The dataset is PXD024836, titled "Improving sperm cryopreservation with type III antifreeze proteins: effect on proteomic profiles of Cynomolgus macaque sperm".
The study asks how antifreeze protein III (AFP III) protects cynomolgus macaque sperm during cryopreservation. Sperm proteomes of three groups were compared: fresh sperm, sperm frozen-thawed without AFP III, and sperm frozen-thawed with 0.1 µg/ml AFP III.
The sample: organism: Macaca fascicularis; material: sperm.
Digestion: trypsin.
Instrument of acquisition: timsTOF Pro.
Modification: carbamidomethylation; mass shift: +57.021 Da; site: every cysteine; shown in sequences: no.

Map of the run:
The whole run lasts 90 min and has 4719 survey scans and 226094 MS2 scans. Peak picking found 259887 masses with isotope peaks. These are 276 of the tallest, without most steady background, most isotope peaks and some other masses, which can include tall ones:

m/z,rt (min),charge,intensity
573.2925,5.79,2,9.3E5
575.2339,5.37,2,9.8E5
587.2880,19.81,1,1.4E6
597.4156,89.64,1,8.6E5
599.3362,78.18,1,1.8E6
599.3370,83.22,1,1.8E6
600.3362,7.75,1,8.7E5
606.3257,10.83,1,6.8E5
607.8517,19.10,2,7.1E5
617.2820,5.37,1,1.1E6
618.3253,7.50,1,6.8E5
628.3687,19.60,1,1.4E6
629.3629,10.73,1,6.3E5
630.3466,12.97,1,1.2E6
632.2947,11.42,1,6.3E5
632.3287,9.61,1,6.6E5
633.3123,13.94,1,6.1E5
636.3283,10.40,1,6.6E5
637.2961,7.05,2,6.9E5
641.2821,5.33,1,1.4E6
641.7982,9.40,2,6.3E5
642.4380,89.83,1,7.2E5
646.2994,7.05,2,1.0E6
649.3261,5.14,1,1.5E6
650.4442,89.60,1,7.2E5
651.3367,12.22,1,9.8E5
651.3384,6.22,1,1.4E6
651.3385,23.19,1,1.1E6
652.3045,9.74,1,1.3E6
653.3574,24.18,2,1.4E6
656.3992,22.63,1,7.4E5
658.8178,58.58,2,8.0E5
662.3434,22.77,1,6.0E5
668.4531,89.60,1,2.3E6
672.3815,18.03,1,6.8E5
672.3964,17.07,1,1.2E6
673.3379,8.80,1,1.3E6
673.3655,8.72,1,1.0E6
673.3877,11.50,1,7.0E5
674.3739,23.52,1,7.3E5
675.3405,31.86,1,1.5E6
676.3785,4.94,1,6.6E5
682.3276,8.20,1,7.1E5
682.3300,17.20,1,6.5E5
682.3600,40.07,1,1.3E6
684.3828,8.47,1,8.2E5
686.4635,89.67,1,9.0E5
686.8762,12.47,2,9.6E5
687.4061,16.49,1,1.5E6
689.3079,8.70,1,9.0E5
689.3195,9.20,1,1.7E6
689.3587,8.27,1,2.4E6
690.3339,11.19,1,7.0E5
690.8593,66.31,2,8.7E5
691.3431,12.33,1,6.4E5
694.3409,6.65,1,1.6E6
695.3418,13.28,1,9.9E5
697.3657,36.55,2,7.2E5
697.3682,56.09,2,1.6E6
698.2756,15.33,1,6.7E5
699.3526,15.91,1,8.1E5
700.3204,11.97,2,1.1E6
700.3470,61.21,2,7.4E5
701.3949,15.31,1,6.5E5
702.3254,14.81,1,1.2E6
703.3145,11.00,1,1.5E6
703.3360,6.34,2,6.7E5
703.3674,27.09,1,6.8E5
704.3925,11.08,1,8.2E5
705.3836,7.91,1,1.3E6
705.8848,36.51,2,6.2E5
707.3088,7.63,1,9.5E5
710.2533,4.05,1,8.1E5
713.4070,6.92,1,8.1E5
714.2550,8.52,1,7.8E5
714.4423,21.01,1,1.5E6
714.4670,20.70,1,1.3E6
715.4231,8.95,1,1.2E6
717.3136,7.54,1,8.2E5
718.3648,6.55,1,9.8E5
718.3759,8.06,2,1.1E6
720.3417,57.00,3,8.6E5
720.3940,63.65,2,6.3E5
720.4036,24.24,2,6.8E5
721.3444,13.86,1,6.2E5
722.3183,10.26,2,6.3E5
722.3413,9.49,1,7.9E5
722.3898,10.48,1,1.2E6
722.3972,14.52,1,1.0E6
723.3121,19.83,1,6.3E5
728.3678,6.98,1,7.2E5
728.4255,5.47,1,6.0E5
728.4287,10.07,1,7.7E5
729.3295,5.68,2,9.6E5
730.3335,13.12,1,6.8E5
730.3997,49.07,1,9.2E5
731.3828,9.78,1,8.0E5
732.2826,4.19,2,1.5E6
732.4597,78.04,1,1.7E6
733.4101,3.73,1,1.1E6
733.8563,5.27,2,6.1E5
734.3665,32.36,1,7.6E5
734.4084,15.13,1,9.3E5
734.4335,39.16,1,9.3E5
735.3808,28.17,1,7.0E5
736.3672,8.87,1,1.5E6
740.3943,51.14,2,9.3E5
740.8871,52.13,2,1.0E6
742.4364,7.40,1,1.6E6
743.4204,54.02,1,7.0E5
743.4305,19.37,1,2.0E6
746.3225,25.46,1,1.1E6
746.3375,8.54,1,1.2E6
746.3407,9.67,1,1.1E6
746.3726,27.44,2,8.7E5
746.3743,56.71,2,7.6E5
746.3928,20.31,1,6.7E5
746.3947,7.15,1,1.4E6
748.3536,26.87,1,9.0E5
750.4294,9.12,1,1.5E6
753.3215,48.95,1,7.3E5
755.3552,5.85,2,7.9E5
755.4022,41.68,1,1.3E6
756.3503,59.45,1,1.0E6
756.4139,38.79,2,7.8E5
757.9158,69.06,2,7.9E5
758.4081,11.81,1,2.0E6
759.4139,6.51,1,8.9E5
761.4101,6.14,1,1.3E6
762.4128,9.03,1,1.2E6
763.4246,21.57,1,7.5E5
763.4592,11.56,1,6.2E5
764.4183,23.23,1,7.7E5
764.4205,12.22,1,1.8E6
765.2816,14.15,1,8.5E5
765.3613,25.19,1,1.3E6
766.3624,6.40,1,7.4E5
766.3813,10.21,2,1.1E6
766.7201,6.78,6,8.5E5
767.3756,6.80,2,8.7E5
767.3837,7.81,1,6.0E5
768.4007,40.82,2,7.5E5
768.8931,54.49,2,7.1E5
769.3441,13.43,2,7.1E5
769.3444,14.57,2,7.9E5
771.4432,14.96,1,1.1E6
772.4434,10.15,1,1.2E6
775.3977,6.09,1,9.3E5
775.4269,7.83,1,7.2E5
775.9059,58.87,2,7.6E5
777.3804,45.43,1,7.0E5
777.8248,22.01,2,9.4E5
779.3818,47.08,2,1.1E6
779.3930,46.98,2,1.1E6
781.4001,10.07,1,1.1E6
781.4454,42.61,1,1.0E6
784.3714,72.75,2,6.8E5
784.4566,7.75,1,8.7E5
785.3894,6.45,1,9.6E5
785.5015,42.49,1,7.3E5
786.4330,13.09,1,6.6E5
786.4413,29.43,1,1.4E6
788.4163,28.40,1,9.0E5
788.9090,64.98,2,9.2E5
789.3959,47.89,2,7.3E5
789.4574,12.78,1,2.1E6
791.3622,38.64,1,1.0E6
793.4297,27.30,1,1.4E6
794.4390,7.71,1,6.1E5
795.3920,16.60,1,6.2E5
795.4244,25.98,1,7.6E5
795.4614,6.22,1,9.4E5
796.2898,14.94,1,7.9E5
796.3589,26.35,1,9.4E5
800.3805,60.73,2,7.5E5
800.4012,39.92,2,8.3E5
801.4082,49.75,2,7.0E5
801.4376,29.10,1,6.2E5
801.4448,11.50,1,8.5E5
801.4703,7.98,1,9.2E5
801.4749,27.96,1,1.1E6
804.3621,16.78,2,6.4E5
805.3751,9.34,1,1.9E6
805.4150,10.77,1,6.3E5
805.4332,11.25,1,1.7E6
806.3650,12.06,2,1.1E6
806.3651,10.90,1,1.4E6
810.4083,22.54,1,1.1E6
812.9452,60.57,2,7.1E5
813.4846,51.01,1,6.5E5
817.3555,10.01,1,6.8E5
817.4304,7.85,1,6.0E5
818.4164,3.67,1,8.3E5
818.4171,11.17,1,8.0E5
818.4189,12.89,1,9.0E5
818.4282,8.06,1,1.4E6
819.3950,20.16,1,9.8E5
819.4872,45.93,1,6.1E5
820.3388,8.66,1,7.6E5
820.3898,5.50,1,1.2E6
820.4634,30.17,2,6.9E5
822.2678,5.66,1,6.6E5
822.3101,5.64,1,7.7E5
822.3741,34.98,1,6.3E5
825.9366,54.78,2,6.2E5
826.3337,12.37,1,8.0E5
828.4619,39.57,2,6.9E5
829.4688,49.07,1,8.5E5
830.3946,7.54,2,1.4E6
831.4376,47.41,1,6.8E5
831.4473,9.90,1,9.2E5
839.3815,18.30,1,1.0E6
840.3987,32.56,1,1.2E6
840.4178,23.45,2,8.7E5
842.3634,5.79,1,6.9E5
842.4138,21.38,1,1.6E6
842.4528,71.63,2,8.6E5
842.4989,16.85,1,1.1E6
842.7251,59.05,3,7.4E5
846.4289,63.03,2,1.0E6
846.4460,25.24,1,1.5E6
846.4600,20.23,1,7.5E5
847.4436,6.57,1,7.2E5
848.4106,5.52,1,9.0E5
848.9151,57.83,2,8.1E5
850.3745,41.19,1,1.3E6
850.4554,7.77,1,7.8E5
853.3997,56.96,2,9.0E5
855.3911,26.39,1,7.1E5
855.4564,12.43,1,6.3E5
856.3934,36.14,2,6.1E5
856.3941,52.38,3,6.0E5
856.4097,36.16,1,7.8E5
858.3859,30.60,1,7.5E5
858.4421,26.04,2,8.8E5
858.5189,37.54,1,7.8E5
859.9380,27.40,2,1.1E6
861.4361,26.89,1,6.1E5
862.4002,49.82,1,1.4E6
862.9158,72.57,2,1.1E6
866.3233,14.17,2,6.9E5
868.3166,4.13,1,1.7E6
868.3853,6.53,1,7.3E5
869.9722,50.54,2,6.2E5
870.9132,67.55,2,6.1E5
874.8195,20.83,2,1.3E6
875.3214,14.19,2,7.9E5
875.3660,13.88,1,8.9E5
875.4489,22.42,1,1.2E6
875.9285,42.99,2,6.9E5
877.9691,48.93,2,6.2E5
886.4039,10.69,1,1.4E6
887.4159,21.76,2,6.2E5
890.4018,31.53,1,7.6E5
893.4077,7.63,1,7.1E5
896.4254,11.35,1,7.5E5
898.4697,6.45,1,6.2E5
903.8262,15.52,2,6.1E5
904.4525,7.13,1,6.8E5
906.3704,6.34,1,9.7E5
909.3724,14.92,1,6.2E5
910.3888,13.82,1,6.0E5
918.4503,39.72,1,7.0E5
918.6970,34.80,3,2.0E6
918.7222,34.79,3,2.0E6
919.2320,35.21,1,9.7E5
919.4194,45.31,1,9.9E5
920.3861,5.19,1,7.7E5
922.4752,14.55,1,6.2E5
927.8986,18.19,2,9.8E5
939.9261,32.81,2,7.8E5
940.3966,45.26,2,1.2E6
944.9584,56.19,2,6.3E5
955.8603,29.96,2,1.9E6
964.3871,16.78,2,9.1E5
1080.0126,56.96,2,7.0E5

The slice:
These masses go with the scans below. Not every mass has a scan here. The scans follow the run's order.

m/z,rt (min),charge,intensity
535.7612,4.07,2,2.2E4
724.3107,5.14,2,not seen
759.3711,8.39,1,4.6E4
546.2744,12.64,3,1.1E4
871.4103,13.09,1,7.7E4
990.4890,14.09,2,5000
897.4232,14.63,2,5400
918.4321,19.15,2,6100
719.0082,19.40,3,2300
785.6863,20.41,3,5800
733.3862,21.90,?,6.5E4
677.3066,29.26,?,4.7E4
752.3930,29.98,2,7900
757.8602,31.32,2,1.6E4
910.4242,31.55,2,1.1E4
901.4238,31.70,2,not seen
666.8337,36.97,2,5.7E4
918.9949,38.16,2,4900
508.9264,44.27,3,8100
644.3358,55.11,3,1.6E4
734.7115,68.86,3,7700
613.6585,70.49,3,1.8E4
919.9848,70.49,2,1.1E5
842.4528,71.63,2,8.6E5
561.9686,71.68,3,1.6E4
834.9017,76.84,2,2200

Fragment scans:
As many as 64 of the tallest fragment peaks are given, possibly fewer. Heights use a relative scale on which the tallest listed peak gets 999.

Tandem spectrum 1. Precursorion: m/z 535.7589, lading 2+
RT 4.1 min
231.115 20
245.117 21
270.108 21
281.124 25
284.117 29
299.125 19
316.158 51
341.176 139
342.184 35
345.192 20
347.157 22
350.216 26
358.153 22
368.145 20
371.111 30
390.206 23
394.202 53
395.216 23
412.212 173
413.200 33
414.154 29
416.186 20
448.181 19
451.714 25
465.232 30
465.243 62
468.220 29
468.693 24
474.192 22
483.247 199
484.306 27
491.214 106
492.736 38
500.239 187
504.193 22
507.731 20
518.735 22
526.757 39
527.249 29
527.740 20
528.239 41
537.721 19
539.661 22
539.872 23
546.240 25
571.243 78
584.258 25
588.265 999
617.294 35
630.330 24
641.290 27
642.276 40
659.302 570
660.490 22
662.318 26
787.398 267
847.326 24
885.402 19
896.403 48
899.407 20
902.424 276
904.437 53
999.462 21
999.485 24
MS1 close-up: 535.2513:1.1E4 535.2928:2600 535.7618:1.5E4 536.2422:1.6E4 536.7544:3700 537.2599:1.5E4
Peptide call: APDKAPGSGDR, probability 99%
What each peak is: y3 347.157, y5 491.214, y6 588.265, y7 659.302, y8 787.398, y8(2+) 394.202, y9 902.424, y9(2+) 451.714, y10 999.485, y10(2+) 500.239, b3 284.117, b4 412.212, b5 483.247, b10 896.403, y4-H2O 416.186, y5-NH3 474.192, y6-NH3 571.243, y7-H2O 641.290, y7-NH3 642.276, y9-NH3 885.402, b5-H2O 465.243, parent-H2O(2+) 526.757, parent-NH3(2+) 527.249, PDK internal 341.176, PGSGD internal 414.154

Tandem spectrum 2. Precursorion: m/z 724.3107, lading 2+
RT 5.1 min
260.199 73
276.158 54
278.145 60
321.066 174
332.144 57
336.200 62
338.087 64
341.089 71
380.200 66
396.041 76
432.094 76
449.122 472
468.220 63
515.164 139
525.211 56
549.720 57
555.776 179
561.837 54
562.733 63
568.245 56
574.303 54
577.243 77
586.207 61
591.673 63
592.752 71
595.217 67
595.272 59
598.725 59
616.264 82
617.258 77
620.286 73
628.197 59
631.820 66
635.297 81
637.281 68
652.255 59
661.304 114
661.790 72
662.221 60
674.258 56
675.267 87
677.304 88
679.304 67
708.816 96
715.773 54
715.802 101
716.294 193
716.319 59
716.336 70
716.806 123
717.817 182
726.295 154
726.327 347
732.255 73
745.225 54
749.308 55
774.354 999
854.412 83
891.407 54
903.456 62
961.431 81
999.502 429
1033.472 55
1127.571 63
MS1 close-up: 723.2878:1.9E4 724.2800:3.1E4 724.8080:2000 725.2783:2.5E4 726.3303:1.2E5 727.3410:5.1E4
Peptide call: CCQPKPPCCIK, probability 98%
What each peak is: y2 260.199, y5 677.304, y6 774.354, y8 999.502, y9 1127.571, b2 321.066, b3 449.122, b5 674.258, y9-NH3(2+) 555.776, b3-NH3 432.094, b9-NH3(2+) 586.207, parent-NH3(2+) 715.802

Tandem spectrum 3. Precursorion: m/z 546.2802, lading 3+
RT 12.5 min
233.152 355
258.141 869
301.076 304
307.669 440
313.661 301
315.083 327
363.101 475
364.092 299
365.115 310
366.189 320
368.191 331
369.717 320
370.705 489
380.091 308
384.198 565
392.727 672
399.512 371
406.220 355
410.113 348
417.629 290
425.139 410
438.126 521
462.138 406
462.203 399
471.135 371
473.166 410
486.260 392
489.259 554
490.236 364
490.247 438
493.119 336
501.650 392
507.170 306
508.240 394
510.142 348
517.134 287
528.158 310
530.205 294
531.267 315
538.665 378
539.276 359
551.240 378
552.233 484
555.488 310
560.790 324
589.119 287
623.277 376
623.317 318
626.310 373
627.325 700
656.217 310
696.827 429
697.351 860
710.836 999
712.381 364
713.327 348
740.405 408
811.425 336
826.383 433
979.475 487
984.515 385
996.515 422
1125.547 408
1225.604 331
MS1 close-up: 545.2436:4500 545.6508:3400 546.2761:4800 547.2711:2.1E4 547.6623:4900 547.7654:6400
Peptide call: HFVKEVAEAHVDQK, probability 99%
What each peak is: y4 489.259, y5 626.310, y5(2+) 313.661, y6 697.351, y7 826.383, y9 996.515, y10 1125.547, y11(2+) 627.325, b3 384.198, b6 740.405, b6(2+) 370.705, b7 811.425, b7(2+) 406.220, y2-NH3 258.141, y9-NH3 979.475, y9-NH3(2+) 490.247, b3-H2O 366.189, b5-H2O 623.317

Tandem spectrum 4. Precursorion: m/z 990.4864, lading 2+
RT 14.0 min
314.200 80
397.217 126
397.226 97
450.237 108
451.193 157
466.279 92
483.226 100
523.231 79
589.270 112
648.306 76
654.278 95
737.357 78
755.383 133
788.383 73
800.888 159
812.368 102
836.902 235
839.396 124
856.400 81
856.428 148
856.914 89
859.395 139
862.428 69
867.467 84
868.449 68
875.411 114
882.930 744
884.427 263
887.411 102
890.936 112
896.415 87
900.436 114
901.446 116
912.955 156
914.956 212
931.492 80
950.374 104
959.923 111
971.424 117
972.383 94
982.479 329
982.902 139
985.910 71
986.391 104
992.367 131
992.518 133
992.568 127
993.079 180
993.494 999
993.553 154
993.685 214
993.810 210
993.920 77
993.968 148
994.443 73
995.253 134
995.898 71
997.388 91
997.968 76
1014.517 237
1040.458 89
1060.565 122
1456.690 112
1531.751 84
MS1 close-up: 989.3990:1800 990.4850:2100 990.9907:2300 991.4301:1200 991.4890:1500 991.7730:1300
Peptide call: SKPHSEAGTAFIQTQQLH, probability 85%; else something unlisted, probability 15%
What each peak is: y3 397.217, y7 867.467, y8 1014.517, y16(2+) 882.930, b4 450.237, b7 737.357, b16(2+) 856.428, b17(2+) 912.955, b6-H2O 648.306

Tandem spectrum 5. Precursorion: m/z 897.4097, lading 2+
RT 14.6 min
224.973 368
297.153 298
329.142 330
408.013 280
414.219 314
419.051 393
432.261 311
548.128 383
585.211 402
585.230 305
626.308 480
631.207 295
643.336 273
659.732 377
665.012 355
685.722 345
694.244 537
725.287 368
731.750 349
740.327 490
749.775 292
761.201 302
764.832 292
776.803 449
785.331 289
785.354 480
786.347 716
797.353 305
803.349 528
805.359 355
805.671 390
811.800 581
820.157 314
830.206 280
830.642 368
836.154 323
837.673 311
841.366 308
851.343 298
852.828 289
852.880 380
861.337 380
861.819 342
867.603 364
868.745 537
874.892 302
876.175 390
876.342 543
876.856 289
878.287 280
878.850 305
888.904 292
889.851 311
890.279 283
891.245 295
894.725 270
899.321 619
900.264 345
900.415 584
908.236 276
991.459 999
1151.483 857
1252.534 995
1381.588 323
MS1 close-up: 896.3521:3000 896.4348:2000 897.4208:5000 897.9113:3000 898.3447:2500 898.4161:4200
Peptide call: ISNVQTCPDESSSTLR, probability 80%; else something unlisted, probability 20%
What each peak is: y9 991.459, y10 1151.483, y11 1252.534, y13(2+) 740.327, y14(2+) 797.353, b6 643.336, b8 900.415, b3-H2O 297.153, b6-NH3 626.308, b7-H2O 785.354, parent-NH3(2+) 888.904

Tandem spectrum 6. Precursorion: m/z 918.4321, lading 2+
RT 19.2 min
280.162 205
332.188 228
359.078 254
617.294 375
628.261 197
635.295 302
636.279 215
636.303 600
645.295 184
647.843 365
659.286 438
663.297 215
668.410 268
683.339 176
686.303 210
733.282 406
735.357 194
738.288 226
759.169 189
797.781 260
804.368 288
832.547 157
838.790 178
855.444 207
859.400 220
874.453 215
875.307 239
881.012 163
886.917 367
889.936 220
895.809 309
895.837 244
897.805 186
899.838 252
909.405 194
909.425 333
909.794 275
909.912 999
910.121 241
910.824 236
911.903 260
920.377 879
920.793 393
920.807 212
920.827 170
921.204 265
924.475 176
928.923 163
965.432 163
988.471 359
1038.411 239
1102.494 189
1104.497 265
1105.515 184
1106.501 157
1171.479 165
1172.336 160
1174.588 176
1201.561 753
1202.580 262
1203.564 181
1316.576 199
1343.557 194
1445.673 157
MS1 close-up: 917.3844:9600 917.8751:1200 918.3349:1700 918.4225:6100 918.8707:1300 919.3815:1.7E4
Peptide call: EVYKDPPLCAW[Oxidation]EANK, probability 35%; else something unlisted, probability 65%
What each peak is: y3 332.188, y5 663.297, y9 1104.497, y11 1316.576, y13(2+) 804.368, b5 635.295, y5-H2O 645.295, b8-H2O 924.475, parent-H2O(2+) 909.425, parent-NH3(2+) 909.912

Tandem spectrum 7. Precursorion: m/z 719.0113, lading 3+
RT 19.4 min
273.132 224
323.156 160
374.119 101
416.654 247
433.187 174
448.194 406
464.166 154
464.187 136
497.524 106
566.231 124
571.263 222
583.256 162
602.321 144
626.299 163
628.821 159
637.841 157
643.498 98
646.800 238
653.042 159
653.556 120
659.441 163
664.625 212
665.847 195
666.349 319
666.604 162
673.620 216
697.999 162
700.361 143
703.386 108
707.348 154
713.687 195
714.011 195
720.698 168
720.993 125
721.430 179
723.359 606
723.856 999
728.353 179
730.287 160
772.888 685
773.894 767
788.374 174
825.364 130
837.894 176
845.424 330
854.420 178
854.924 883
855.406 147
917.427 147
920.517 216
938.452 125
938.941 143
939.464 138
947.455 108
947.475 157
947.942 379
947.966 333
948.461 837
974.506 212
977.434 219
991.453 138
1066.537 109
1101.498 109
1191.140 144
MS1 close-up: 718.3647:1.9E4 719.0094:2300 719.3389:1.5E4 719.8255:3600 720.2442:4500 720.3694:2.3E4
Peptide call: FNWYVN[Deamidated]GAEVHHAQTKPR, probability 50%; else FNWYVNGAEVHHAQ[Deamidated]TKPR, probability 5%; else something unlisted, probability 45%
Same sequence; the site is what is uncertain.
What each peak is under the best match: y8 974.506, y12(2+) 665.847, y13(2+) 723.359, y14(2+) 772.888, y15(2+) 854.420, y16(2+) 947.475, b3 448.194, b6 825.364, y11-NH3(2+) 628.821, y15-H2O(2+) 845.424, y16-H2O(2+) 938.452, y16-NH3(2+) 938.941, NWY internal 464.187, y13(2+) iso1 723.856

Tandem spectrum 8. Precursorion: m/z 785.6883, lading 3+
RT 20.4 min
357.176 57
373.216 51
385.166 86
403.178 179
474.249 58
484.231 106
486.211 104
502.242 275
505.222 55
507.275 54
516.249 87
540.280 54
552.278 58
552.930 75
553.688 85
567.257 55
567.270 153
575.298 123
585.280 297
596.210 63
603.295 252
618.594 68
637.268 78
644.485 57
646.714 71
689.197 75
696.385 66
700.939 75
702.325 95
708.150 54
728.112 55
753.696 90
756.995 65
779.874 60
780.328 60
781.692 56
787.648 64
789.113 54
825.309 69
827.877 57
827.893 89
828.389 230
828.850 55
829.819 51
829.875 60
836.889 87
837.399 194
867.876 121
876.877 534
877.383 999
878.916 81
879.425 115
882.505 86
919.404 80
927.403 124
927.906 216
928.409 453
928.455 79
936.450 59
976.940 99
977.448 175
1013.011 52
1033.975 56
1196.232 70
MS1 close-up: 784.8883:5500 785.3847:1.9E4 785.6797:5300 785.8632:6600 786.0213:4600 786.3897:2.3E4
Peptide call: no reliable match

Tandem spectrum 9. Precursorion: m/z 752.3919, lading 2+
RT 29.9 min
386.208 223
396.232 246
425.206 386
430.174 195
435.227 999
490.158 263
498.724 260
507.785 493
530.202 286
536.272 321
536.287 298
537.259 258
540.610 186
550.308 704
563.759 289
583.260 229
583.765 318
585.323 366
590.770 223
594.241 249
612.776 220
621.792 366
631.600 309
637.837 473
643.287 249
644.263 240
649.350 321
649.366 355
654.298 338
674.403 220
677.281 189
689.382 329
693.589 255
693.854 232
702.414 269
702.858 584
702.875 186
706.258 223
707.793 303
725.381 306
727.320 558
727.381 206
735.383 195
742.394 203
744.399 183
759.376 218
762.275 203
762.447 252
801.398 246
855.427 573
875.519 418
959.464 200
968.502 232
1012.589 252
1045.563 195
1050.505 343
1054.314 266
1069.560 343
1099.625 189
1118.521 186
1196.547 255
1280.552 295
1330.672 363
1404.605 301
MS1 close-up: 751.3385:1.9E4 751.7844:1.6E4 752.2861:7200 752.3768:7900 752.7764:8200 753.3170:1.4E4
Peptide call: VMSSSHLLLTPYR, probability 99%
What each peak is: y3 435.227, y4 536.287, y5 649.366, y6 762.447, y7 875.519, y8 1012.589, y9 1099.625, y9(2+) 550.308, y12(2+) 702.875, b8 855.427, b10 1069.560, y10-NH3(2+) 585.323, y12-H2O(2+) 693.854

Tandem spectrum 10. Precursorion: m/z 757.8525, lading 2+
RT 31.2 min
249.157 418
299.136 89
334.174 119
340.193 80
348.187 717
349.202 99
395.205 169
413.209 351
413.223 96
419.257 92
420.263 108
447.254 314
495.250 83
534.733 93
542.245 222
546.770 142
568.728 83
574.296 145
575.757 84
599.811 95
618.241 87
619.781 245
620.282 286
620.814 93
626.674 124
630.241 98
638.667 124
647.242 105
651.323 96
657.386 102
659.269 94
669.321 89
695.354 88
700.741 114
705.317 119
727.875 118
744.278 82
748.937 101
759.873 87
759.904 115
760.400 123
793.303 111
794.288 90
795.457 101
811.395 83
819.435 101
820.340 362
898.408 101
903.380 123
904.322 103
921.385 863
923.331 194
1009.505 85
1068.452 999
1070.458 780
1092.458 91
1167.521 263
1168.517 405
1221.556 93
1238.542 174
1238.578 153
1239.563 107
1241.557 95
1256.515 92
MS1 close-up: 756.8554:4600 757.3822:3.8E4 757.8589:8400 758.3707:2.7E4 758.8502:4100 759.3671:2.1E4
Peptide call: LYAVFTDYEHEK, probability 99%
What each peak is: y3 413.209, y4 542.245, y5 705.317, y6 820.340, y7 921.385, y8 1068.452, y8(2+) 534.733, y9 1167.521, y10 1238.542, y10(2+) 619.781, b3 348.187, b4 447.254, b10 1239.563, b10(2+) 620.282, y3-H2O 395.205, y7-H2O 903.380, y9-NH3(2+) 575.757, b10-H2O 1221.556, a2 249.157, YAV internal 334.174

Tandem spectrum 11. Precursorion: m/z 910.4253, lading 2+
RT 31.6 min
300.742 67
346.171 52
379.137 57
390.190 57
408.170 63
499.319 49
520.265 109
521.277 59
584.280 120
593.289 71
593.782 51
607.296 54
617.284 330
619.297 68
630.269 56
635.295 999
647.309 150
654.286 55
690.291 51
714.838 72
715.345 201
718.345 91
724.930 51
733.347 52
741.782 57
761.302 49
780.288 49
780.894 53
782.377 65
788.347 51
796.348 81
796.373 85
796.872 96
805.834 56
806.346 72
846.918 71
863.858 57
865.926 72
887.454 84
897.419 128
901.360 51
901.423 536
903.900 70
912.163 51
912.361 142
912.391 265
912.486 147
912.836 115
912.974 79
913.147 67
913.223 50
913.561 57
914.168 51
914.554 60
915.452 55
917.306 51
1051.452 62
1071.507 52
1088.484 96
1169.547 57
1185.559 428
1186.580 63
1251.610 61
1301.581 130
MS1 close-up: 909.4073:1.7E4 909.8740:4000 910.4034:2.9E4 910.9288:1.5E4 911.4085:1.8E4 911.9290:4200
Peptide call: EVYKDPPLCAWEANK, probability 90%
What each peak is: y5 647.309, y6 718.345, y10 1185.559, y10(2+) 593.289, y12(2+) 714.838, y13(2+) 796.373, b4 520.265, b5 635.295, y10-H2O(2+) 584.280, b5-H2O 617.284, parent-H2O(2+) 901.423, y13(2+) iso1 796.872

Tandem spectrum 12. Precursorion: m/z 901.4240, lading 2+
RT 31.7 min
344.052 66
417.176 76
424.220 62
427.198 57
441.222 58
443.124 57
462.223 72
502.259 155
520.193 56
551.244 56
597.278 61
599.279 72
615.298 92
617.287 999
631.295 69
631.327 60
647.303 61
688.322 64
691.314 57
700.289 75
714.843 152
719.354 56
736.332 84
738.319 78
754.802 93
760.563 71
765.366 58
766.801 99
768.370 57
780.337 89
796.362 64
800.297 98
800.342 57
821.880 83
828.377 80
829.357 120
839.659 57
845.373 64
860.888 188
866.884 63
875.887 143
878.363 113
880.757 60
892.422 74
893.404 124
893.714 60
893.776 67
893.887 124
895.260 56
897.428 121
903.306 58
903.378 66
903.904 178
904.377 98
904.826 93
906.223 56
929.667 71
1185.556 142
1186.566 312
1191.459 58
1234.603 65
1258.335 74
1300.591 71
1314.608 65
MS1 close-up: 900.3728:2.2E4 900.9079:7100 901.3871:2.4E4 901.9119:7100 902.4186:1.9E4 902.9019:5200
Peptide call: [Glu->pyro-Glu]-EVYKDPPLCAWEANK, probability 35%; else something unlisted, probability 65%
What each peak is: y5 647.303, y7 878.363, y10 1185.556, y11 1300.591, y12(2+) 714.843, y13(2+) 796.362, b4 502.259, b5 617.287, b14(2+) 828.377, b5-H2O 599.279, parent-H2O(2+) 892.422

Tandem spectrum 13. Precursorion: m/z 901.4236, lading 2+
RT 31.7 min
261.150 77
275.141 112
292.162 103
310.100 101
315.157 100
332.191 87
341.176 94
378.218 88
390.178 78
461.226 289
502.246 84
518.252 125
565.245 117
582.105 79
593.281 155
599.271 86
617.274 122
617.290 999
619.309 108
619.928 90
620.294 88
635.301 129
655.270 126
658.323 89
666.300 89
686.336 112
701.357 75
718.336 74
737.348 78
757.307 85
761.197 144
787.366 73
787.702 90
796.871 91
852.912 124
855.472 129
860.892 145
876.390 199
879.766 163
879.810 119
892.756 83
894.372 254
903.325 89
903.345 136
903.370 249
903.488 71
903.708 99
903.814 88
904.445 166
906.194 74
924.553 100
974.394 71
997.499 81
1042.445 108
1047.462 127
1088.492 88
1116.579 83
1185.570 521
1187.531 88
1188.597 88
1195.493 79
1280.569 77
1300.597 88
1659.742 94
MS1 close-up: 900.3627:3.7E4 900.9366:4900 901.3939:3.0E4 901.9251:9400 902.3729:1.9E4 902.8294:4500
Peptide call: [Glu->pyro-Glu]-EVYKDPPLCAWEANK, probability 25%; else something unlisted, probability 75%
What each peak is: y3 332.191, y10 1185.570, y10(2+) 593.281, y11 1300.597, b5 617.290, y13-H2O(2+) 787.366, b5-H2O 599.271

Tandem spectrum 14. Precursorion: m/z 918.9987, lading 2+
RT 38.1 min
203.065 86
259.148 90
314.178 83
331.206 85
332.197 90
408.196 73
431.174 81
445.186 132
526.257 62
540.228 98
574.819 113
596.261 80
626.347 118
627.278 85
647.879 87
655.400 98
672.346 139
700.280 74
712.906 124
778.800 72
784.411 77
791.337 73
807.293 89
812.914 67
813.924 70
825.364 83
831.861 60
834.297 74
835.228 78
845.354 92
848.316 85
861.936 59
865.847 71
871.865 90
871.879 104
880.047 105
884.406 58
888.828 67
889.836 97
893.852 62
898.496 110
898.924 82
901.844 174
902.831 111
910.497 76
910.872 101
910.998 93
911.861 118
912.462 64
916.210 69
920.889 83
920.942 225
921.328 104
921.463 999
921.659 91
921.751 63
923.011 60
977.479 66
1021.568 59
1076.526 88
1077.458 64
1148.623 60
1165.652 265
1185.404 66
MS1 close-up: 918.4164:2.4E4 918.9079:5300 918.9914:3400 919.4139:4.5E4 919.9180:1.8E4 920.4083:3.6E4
Peptide call: LVSDEKPGIGGEPLLGQK, probability 40%; else something unlisted, probability 60%
What each peak is: y3 332.197, y9 898.496, y12 1165.652, b6 672.346, y12-NH3 1148.623, y12-NH3(2+) 574.819, b5-H2O 526.257, parent-NH3(2+) 910.497, parent-NH3(2+) iso1 910.998

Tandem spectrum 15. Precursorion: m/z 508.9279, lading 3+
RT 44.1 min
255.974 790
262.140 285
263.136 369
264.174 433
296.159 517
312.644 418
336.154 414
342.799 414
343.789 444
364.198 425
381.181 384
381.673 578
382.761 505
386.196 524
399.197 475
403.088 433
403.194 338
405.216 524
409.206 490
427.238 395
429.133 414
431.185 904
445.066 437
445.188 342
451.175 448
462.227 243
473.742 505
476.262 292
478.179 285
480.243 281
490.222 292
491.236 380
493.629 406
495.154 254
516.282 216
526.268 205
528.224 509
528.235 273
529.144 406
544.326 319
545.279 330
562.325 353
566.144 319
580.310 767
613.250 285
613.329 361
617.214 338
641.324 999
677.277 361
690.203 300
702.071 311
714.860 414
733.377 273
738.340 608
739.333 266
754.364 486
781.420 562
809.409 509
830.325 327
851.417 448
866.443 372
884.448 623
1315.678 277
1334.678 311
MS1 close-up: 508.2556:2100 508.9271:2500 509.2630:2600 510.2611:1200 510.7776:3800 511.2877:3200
Peptide call: PPADFIPAHVAFDK, probability 99%
What each peak is: y2 262.140, y3 409.206, y4 480.243, y8 884.448, b4 381.181, b5 528.235, b6 641.324, b8 809.409, b9(2+) 473.742, y4-H2O 462.227, y8-H2O 866.443, a6 613.329, a8 781.420

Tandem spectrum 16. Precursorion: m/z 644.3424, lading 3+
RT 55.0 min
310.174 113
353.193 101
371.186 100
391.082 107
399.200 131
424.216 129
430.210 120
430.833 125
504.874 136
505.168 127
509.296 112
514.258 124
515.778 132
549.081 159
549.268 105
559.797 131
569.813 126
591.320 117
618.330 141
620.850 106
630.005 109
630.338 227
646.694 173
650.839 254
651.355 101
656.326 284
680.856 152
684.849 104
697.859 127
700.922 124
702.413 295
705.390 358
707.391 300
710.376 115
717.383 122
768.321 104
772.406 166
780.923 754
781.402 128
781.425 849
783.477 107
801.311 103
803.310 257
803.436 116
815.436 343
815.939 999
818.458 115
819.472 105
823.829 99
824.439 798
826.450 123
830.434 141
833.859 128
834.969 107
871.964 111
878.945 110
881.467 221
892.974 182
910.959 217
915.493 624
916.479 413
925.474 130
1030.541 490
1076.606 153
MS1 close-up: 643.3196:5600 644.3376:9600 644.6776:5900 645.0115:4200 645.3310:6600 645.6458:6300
Peptide call: TS[Dehydrated]LSFLNRPDLPNLAYK, probability 45%; else TSLS[Dehydrated]FLNRPDLPNLAYK, probability 35%; else T[Dehydrated]SLSFLNRPDLPNLAYK, probability 10%; else something unlisted, probability 10%
Same sequence; the site is what is uncertain.
What each peak is under the best match: y2 310.174, y6 705.390, y6(2+) 353.193, y9 1030.541, y9(2+) 515.778, y12(2+) 707.391, y13(2+) 780.923, y14(2+) 824.439, y16(2+) 915.493, b4 371.186, b16(2+) 892.974, y8-NH3 916.479, y13-NH3(2+) 772.406, y14-H2O(2+) 815.436, b13-H2O(2+) 710.376, y13(2+) iso1 781.425

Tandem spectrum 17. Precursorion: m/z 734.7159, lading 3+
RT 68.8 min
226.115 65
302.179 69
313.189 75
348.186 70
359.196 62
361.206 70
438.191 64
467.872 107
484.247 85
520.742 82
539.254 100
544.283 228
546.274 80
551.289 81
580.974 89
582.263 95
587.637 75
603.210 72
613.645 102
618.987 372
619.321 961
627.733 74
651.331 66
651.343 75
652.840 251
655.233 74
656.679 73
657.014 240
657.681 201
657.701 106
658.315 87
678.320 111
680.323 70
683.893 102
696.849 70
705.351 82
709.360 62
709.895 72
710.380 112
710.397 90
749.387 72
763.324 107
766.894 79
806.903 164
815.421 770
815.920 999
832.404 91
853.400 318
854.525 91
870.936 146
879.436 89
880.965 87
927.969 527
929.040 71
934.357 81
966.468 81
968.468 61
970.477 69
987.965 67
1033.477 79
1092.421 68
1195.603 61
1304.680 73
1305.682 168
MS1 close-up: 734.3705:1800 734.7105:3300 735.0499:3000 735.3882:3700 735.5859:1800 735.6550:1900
Peptide call: SFLPQPDLPQLIGNHWPSR, probability 85%; else something unlisted, probability 15%
What each peak is: y3 359.196, y7 853.400, y8 966.468, y11 1304.680, y11(2+) 652.840, y13(2+) 766.894, y14(2+) 815.421, y15(2+) 879.436, y16(2+) 927.969, y16(3+) 618.987, y17(3+) 656.679, b3 348.186, y14-NH3(2+) 806.903, y15-NH3(2+) 870.936, PQPD internal 438.191, y14(2+) iso1 815.920

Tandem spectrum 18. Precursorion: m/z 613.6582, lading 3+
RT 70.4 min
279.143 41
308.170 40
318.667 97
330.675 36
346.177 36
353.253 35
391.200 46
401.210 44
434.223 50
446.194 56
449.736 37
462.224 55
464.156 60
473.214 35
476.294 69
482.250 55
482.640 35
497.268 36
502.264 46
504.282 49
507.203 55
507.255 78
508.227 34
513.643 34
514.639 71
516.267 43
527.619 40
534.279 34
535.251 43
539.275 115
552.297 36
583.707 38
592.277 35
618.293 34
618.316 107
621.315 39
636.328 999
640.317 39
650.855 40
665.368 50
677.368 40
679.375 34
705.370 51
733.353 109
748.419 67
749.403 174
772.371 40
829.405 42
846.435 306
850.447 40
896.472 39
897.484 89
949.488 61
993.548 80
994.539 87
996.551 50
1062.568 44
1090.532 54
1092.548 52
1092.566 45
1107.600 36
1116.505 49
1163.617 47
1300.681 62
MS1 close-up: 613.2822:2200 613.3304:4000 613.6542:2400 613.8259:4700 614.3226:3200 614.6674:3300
Peptide call: [Acetyl]-VSNPVHGLPFLPGTSFK, probability 90%
What each peak is: y4 482.250, y6 636.328, y6(2+) 318.667, y7 749.403, y8 896.472, y9(2+) 497.268, y11 1163.617, b5 539.275, b7 733.353, b8 846.435, b12 1300.681, b12(2+) 650.855, y6-H2O 618.316, b8-NH3 829.405, HGL internal 308.170, PVHG internal 391.200

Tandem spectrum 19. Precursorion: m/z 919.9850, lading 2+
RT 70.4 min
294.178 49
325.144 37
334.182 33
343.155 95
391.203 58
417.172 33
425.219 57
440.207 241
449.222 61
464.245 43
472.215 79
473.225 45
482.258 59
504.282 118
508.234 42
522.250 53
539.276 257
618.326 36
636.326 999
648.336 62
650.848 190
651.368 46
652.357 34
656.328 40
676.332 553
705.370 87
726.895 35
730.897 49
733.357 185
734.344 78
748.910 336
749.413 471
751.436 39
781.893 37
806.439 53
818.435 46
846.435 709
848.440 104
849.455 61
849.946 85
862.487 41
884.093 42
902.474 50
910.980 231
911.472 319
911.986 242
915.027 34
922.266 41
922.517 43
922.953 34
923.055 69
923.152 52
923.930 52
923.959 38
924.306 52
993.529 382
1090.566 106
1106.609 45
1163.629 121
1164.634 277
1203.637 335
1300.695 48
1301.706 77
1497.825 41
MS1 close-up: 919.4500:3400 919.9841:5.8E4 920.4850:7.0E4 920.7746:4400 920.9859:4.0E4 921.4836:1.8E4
Same neutral mass as scan 18, at another charge and at about the same time. Recurring here: that scan's b7, b8, b12, b12(2+), y4, y6, y7 and y11.
Peptide call: [Acetyl]-VSNPVHGLPFLPGTSFK, probability 99%
What each peak is: y2 294.178, y4 482.258, y6 636.326, y7 749.413, y9 993.529, y10 1106.609, y11 1163.629, y14(2+) 748.910, y16(2+) 849.455, b3 343.155, b4 440.207, b5 539.276, b6 676.332, b7 733.357, b8 846.435, b10 1090.566, b11 1203.637, b12 1300.695, b12(2+) 650.848, y4-H2O 464.245, y6-H2O 618.326, b3-H2O 325.144, b5-NH3 522.250, a6 648.336, parent-H2O(2+) 910.980, parent-NH3(2+) 911.472, PVH internal 334.182, PVHG internal 391.203

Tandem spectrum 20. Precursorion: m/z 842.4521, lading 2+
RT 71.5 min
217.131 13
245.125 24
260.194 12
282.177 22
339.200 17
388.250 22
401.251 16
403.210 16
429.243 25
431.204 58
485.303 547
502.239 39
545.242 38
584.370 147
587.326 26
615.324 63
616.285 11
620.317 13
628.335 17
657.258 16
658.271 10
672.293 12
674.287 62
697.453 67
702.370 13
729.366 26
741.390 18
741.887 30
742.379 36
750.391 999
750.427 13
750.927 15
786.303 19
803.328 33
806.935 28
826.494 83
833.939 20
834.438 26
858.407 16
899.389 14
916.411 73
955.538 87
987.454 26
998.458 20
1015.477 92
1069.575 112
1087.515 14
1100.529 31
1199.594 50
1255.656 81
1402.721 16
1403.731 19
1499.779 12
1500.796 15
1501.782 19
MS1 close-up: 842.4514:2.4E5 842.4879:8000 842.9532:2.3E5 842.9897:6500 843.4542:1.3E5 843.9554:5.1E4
Peptide call: ALPFWNEEIVPQIK, probability 99%
What each peak is: y2 260.194, y3 388.250, y4 485.303, y5 584.370, y6 697.453, y7 826.494, y8 955.538, y9 1069.575, y10 1255.656, y10(2+) 628.335, y11 1402.721, y12 1499.779, y12(2+) 750.391, y13(2+) 806.935, b3 282.177, b4 429.243, b5 615.324, b6 729.366, b7 858.407, b8 987.454, b9 1100.529, b10 1199.594, y12-H2O(2+) 741.390, y12-NH3(2+) 741.887, a4 401.251, a5 587.326, parent-NH3(2+) 833.939, PF-CO internal 217.131, PF internal 245.125, PQI internal 339.200, PFW internal 431.204, PFWN internal 545.242, PFWNE internal 674.287, PFWNEE internal 803.328, parent-NH3(2+) iso1 834.438, y11 iso1 1403.731

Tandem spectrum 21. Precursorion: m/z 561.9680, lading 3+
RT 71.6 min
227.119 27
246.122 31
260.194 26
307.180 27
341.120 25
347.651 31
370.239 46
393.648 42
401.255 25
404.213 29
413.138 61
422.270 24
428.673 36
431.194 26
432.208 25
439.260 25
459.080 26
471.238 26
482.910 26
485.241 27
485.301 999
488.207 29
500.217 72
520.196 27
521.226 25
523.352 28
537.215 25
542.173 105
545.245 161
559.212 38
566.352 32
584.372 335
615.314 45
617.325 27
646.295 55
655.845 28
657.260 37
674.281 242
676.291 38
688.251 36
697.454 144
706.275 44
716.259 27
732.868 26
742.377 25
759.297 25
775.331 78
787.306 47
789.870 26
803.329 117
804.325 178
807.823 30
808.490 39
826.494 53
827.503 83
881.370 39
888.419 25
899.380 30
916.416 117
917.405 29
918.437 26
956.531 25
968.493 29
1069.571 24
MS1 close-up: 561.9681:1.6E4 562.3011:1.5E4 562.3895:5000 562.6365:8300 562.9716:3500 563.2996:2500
The same neutral mass as scan 20, in a different charge state and at about the same time. Recurring here: scan 20's y2, y4, y5, y6, y7 and y9.
Peptide call: ALPFWNEEIVPQIK, probability 90%
What each peak is: y2 260.194, y4 485.301, y5 584.372, y6 697.454, y7 826.494, y9 1069.571, y3-H2O 370.239, y7-H2O 808.490, EEIV internal 471.238, PFWN internal 545.245, WNEE internal 559.212, PFWNEE internal 803.329

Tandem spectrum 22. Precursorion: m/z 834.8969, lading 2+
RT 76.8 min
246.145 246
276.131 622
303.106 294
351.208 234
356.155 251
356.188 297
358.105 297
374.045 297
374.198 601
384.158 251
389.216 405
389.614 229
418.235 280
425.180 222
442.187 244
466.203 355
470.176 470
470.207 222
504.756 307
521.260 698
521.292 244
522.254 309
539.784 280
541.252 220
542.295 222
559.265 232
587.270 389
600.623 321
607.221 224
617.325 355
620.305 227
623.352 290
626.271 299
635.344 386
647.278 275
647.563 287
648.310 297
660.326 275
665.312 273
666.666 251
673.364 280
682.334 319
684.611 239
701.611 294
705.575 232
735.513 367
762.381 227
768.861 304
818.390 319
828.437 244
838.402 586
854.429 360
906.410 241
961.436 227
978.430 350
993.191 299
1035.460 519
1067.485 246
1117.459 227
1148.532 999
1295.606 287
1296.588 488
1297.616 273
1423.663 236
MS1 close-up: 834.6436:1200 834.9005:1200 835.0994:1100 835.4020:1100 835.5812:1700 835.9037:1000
Peptide call: VLDDGSIDYGIFQIN, probability 99%
What each peak is: y2 246.145, y3 374.198, y4 521.260, y7 854.429, b6 587.270, b9 978.430, b10 1035.460, b11 1148.532, b12 1295.606, b13 1423.663, y3-H2O 356.188, y5-NH3 617.325, b7-H2O 682.334, a6 559.265, IFQ internal 389.216

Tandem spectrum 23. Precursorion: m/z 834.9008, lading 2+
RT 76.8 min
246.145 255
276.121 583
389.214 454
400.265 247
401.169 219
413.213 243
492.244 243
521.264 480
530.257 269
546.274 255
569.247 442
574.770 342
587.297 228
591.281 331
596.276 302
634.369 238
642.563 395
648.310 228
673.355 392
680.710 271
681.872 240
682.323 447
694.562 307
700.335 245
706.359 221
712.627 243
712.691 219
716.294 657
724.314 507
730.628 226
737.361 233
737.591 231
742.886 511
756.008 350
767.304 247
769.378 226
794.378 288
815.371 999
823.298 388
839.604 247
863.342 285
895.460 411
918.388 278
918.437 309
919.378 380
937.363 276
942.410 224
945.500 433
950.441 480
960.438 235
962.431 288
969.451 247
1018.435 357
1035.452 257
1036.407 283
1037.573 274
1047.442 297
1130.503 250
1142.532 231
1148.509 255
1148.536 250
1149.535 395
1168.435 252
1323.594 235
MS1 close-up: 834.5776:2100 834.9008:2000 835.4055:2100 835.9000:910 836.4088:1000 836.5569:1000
Same precursor as scan 22 and at about the same time. Shared peaks include scan 22's b10, b11, y2 and y4.
Peptide call: VLDDGSIDYGIFQIN, probability 90%
What each peak is: y2 246.145, y4 521.264, y8 969.451, b7 700.335, b8 815.371, b10 1035.452, b11 1148.536, y12-H2O 1323.594, b6-H2O 569.247, b7-H2O 682.323, b9-H2O 960.438

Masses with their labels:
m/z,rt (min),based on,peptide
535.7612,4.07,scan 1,APDKAPGSGDR
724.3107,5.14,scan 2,CCQPKPPCCIK
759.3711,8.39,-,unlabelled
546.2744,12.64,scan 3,HFVKEVAEAHVDQK
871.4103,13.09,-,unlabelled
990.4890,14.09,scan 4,SKPHSEAGTAFIQTQQLH
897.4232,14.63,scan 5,ISNVQTCPDESSSTLR (uncertain)
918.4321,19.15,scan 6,EVYKDPPLCAW[Oxidation]EANK (only a guess)
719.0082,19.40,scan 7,FNWYVN[Deamidated]GAEVHHAQTKPR (uncertain)
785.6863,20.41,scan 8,unlabelled
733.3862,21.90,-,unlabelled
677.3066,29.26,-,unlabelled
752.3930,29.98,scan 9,VMSSSHLLLTPYR
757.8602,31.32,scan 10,LYAVFTDYEHEK
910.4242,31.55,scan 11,EVYKDPPLCAWEANK
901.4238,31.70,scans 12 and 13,[Glu->pyro-Glu]-EVYKDPPLCAWEANK (only a guess)
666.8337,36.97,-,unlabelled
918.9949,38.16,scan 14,LVSDEKPGIGGEPLLGQK (only a guess)
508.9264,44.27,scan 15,PPADFIPAHVAFDK
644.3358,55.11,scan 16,TS[Dehydrated]LSFLNRPDLPNLAYK (site uncertain)
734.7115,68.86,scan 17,SFLPQPDLPQLIGNHWPSR
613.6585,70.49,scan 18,[Acetyl]-VSNPVHGLPFLPGTSFK
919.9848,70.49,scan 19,[Acetyl]-VSNPVHGLPFLPGTSFK
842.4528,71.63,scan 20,ALPFWNEEIVPQIK
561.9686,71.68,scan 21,ALPFWNEEIVPQIK
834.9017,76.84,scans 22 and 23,VLDDGSIDYGIFQIN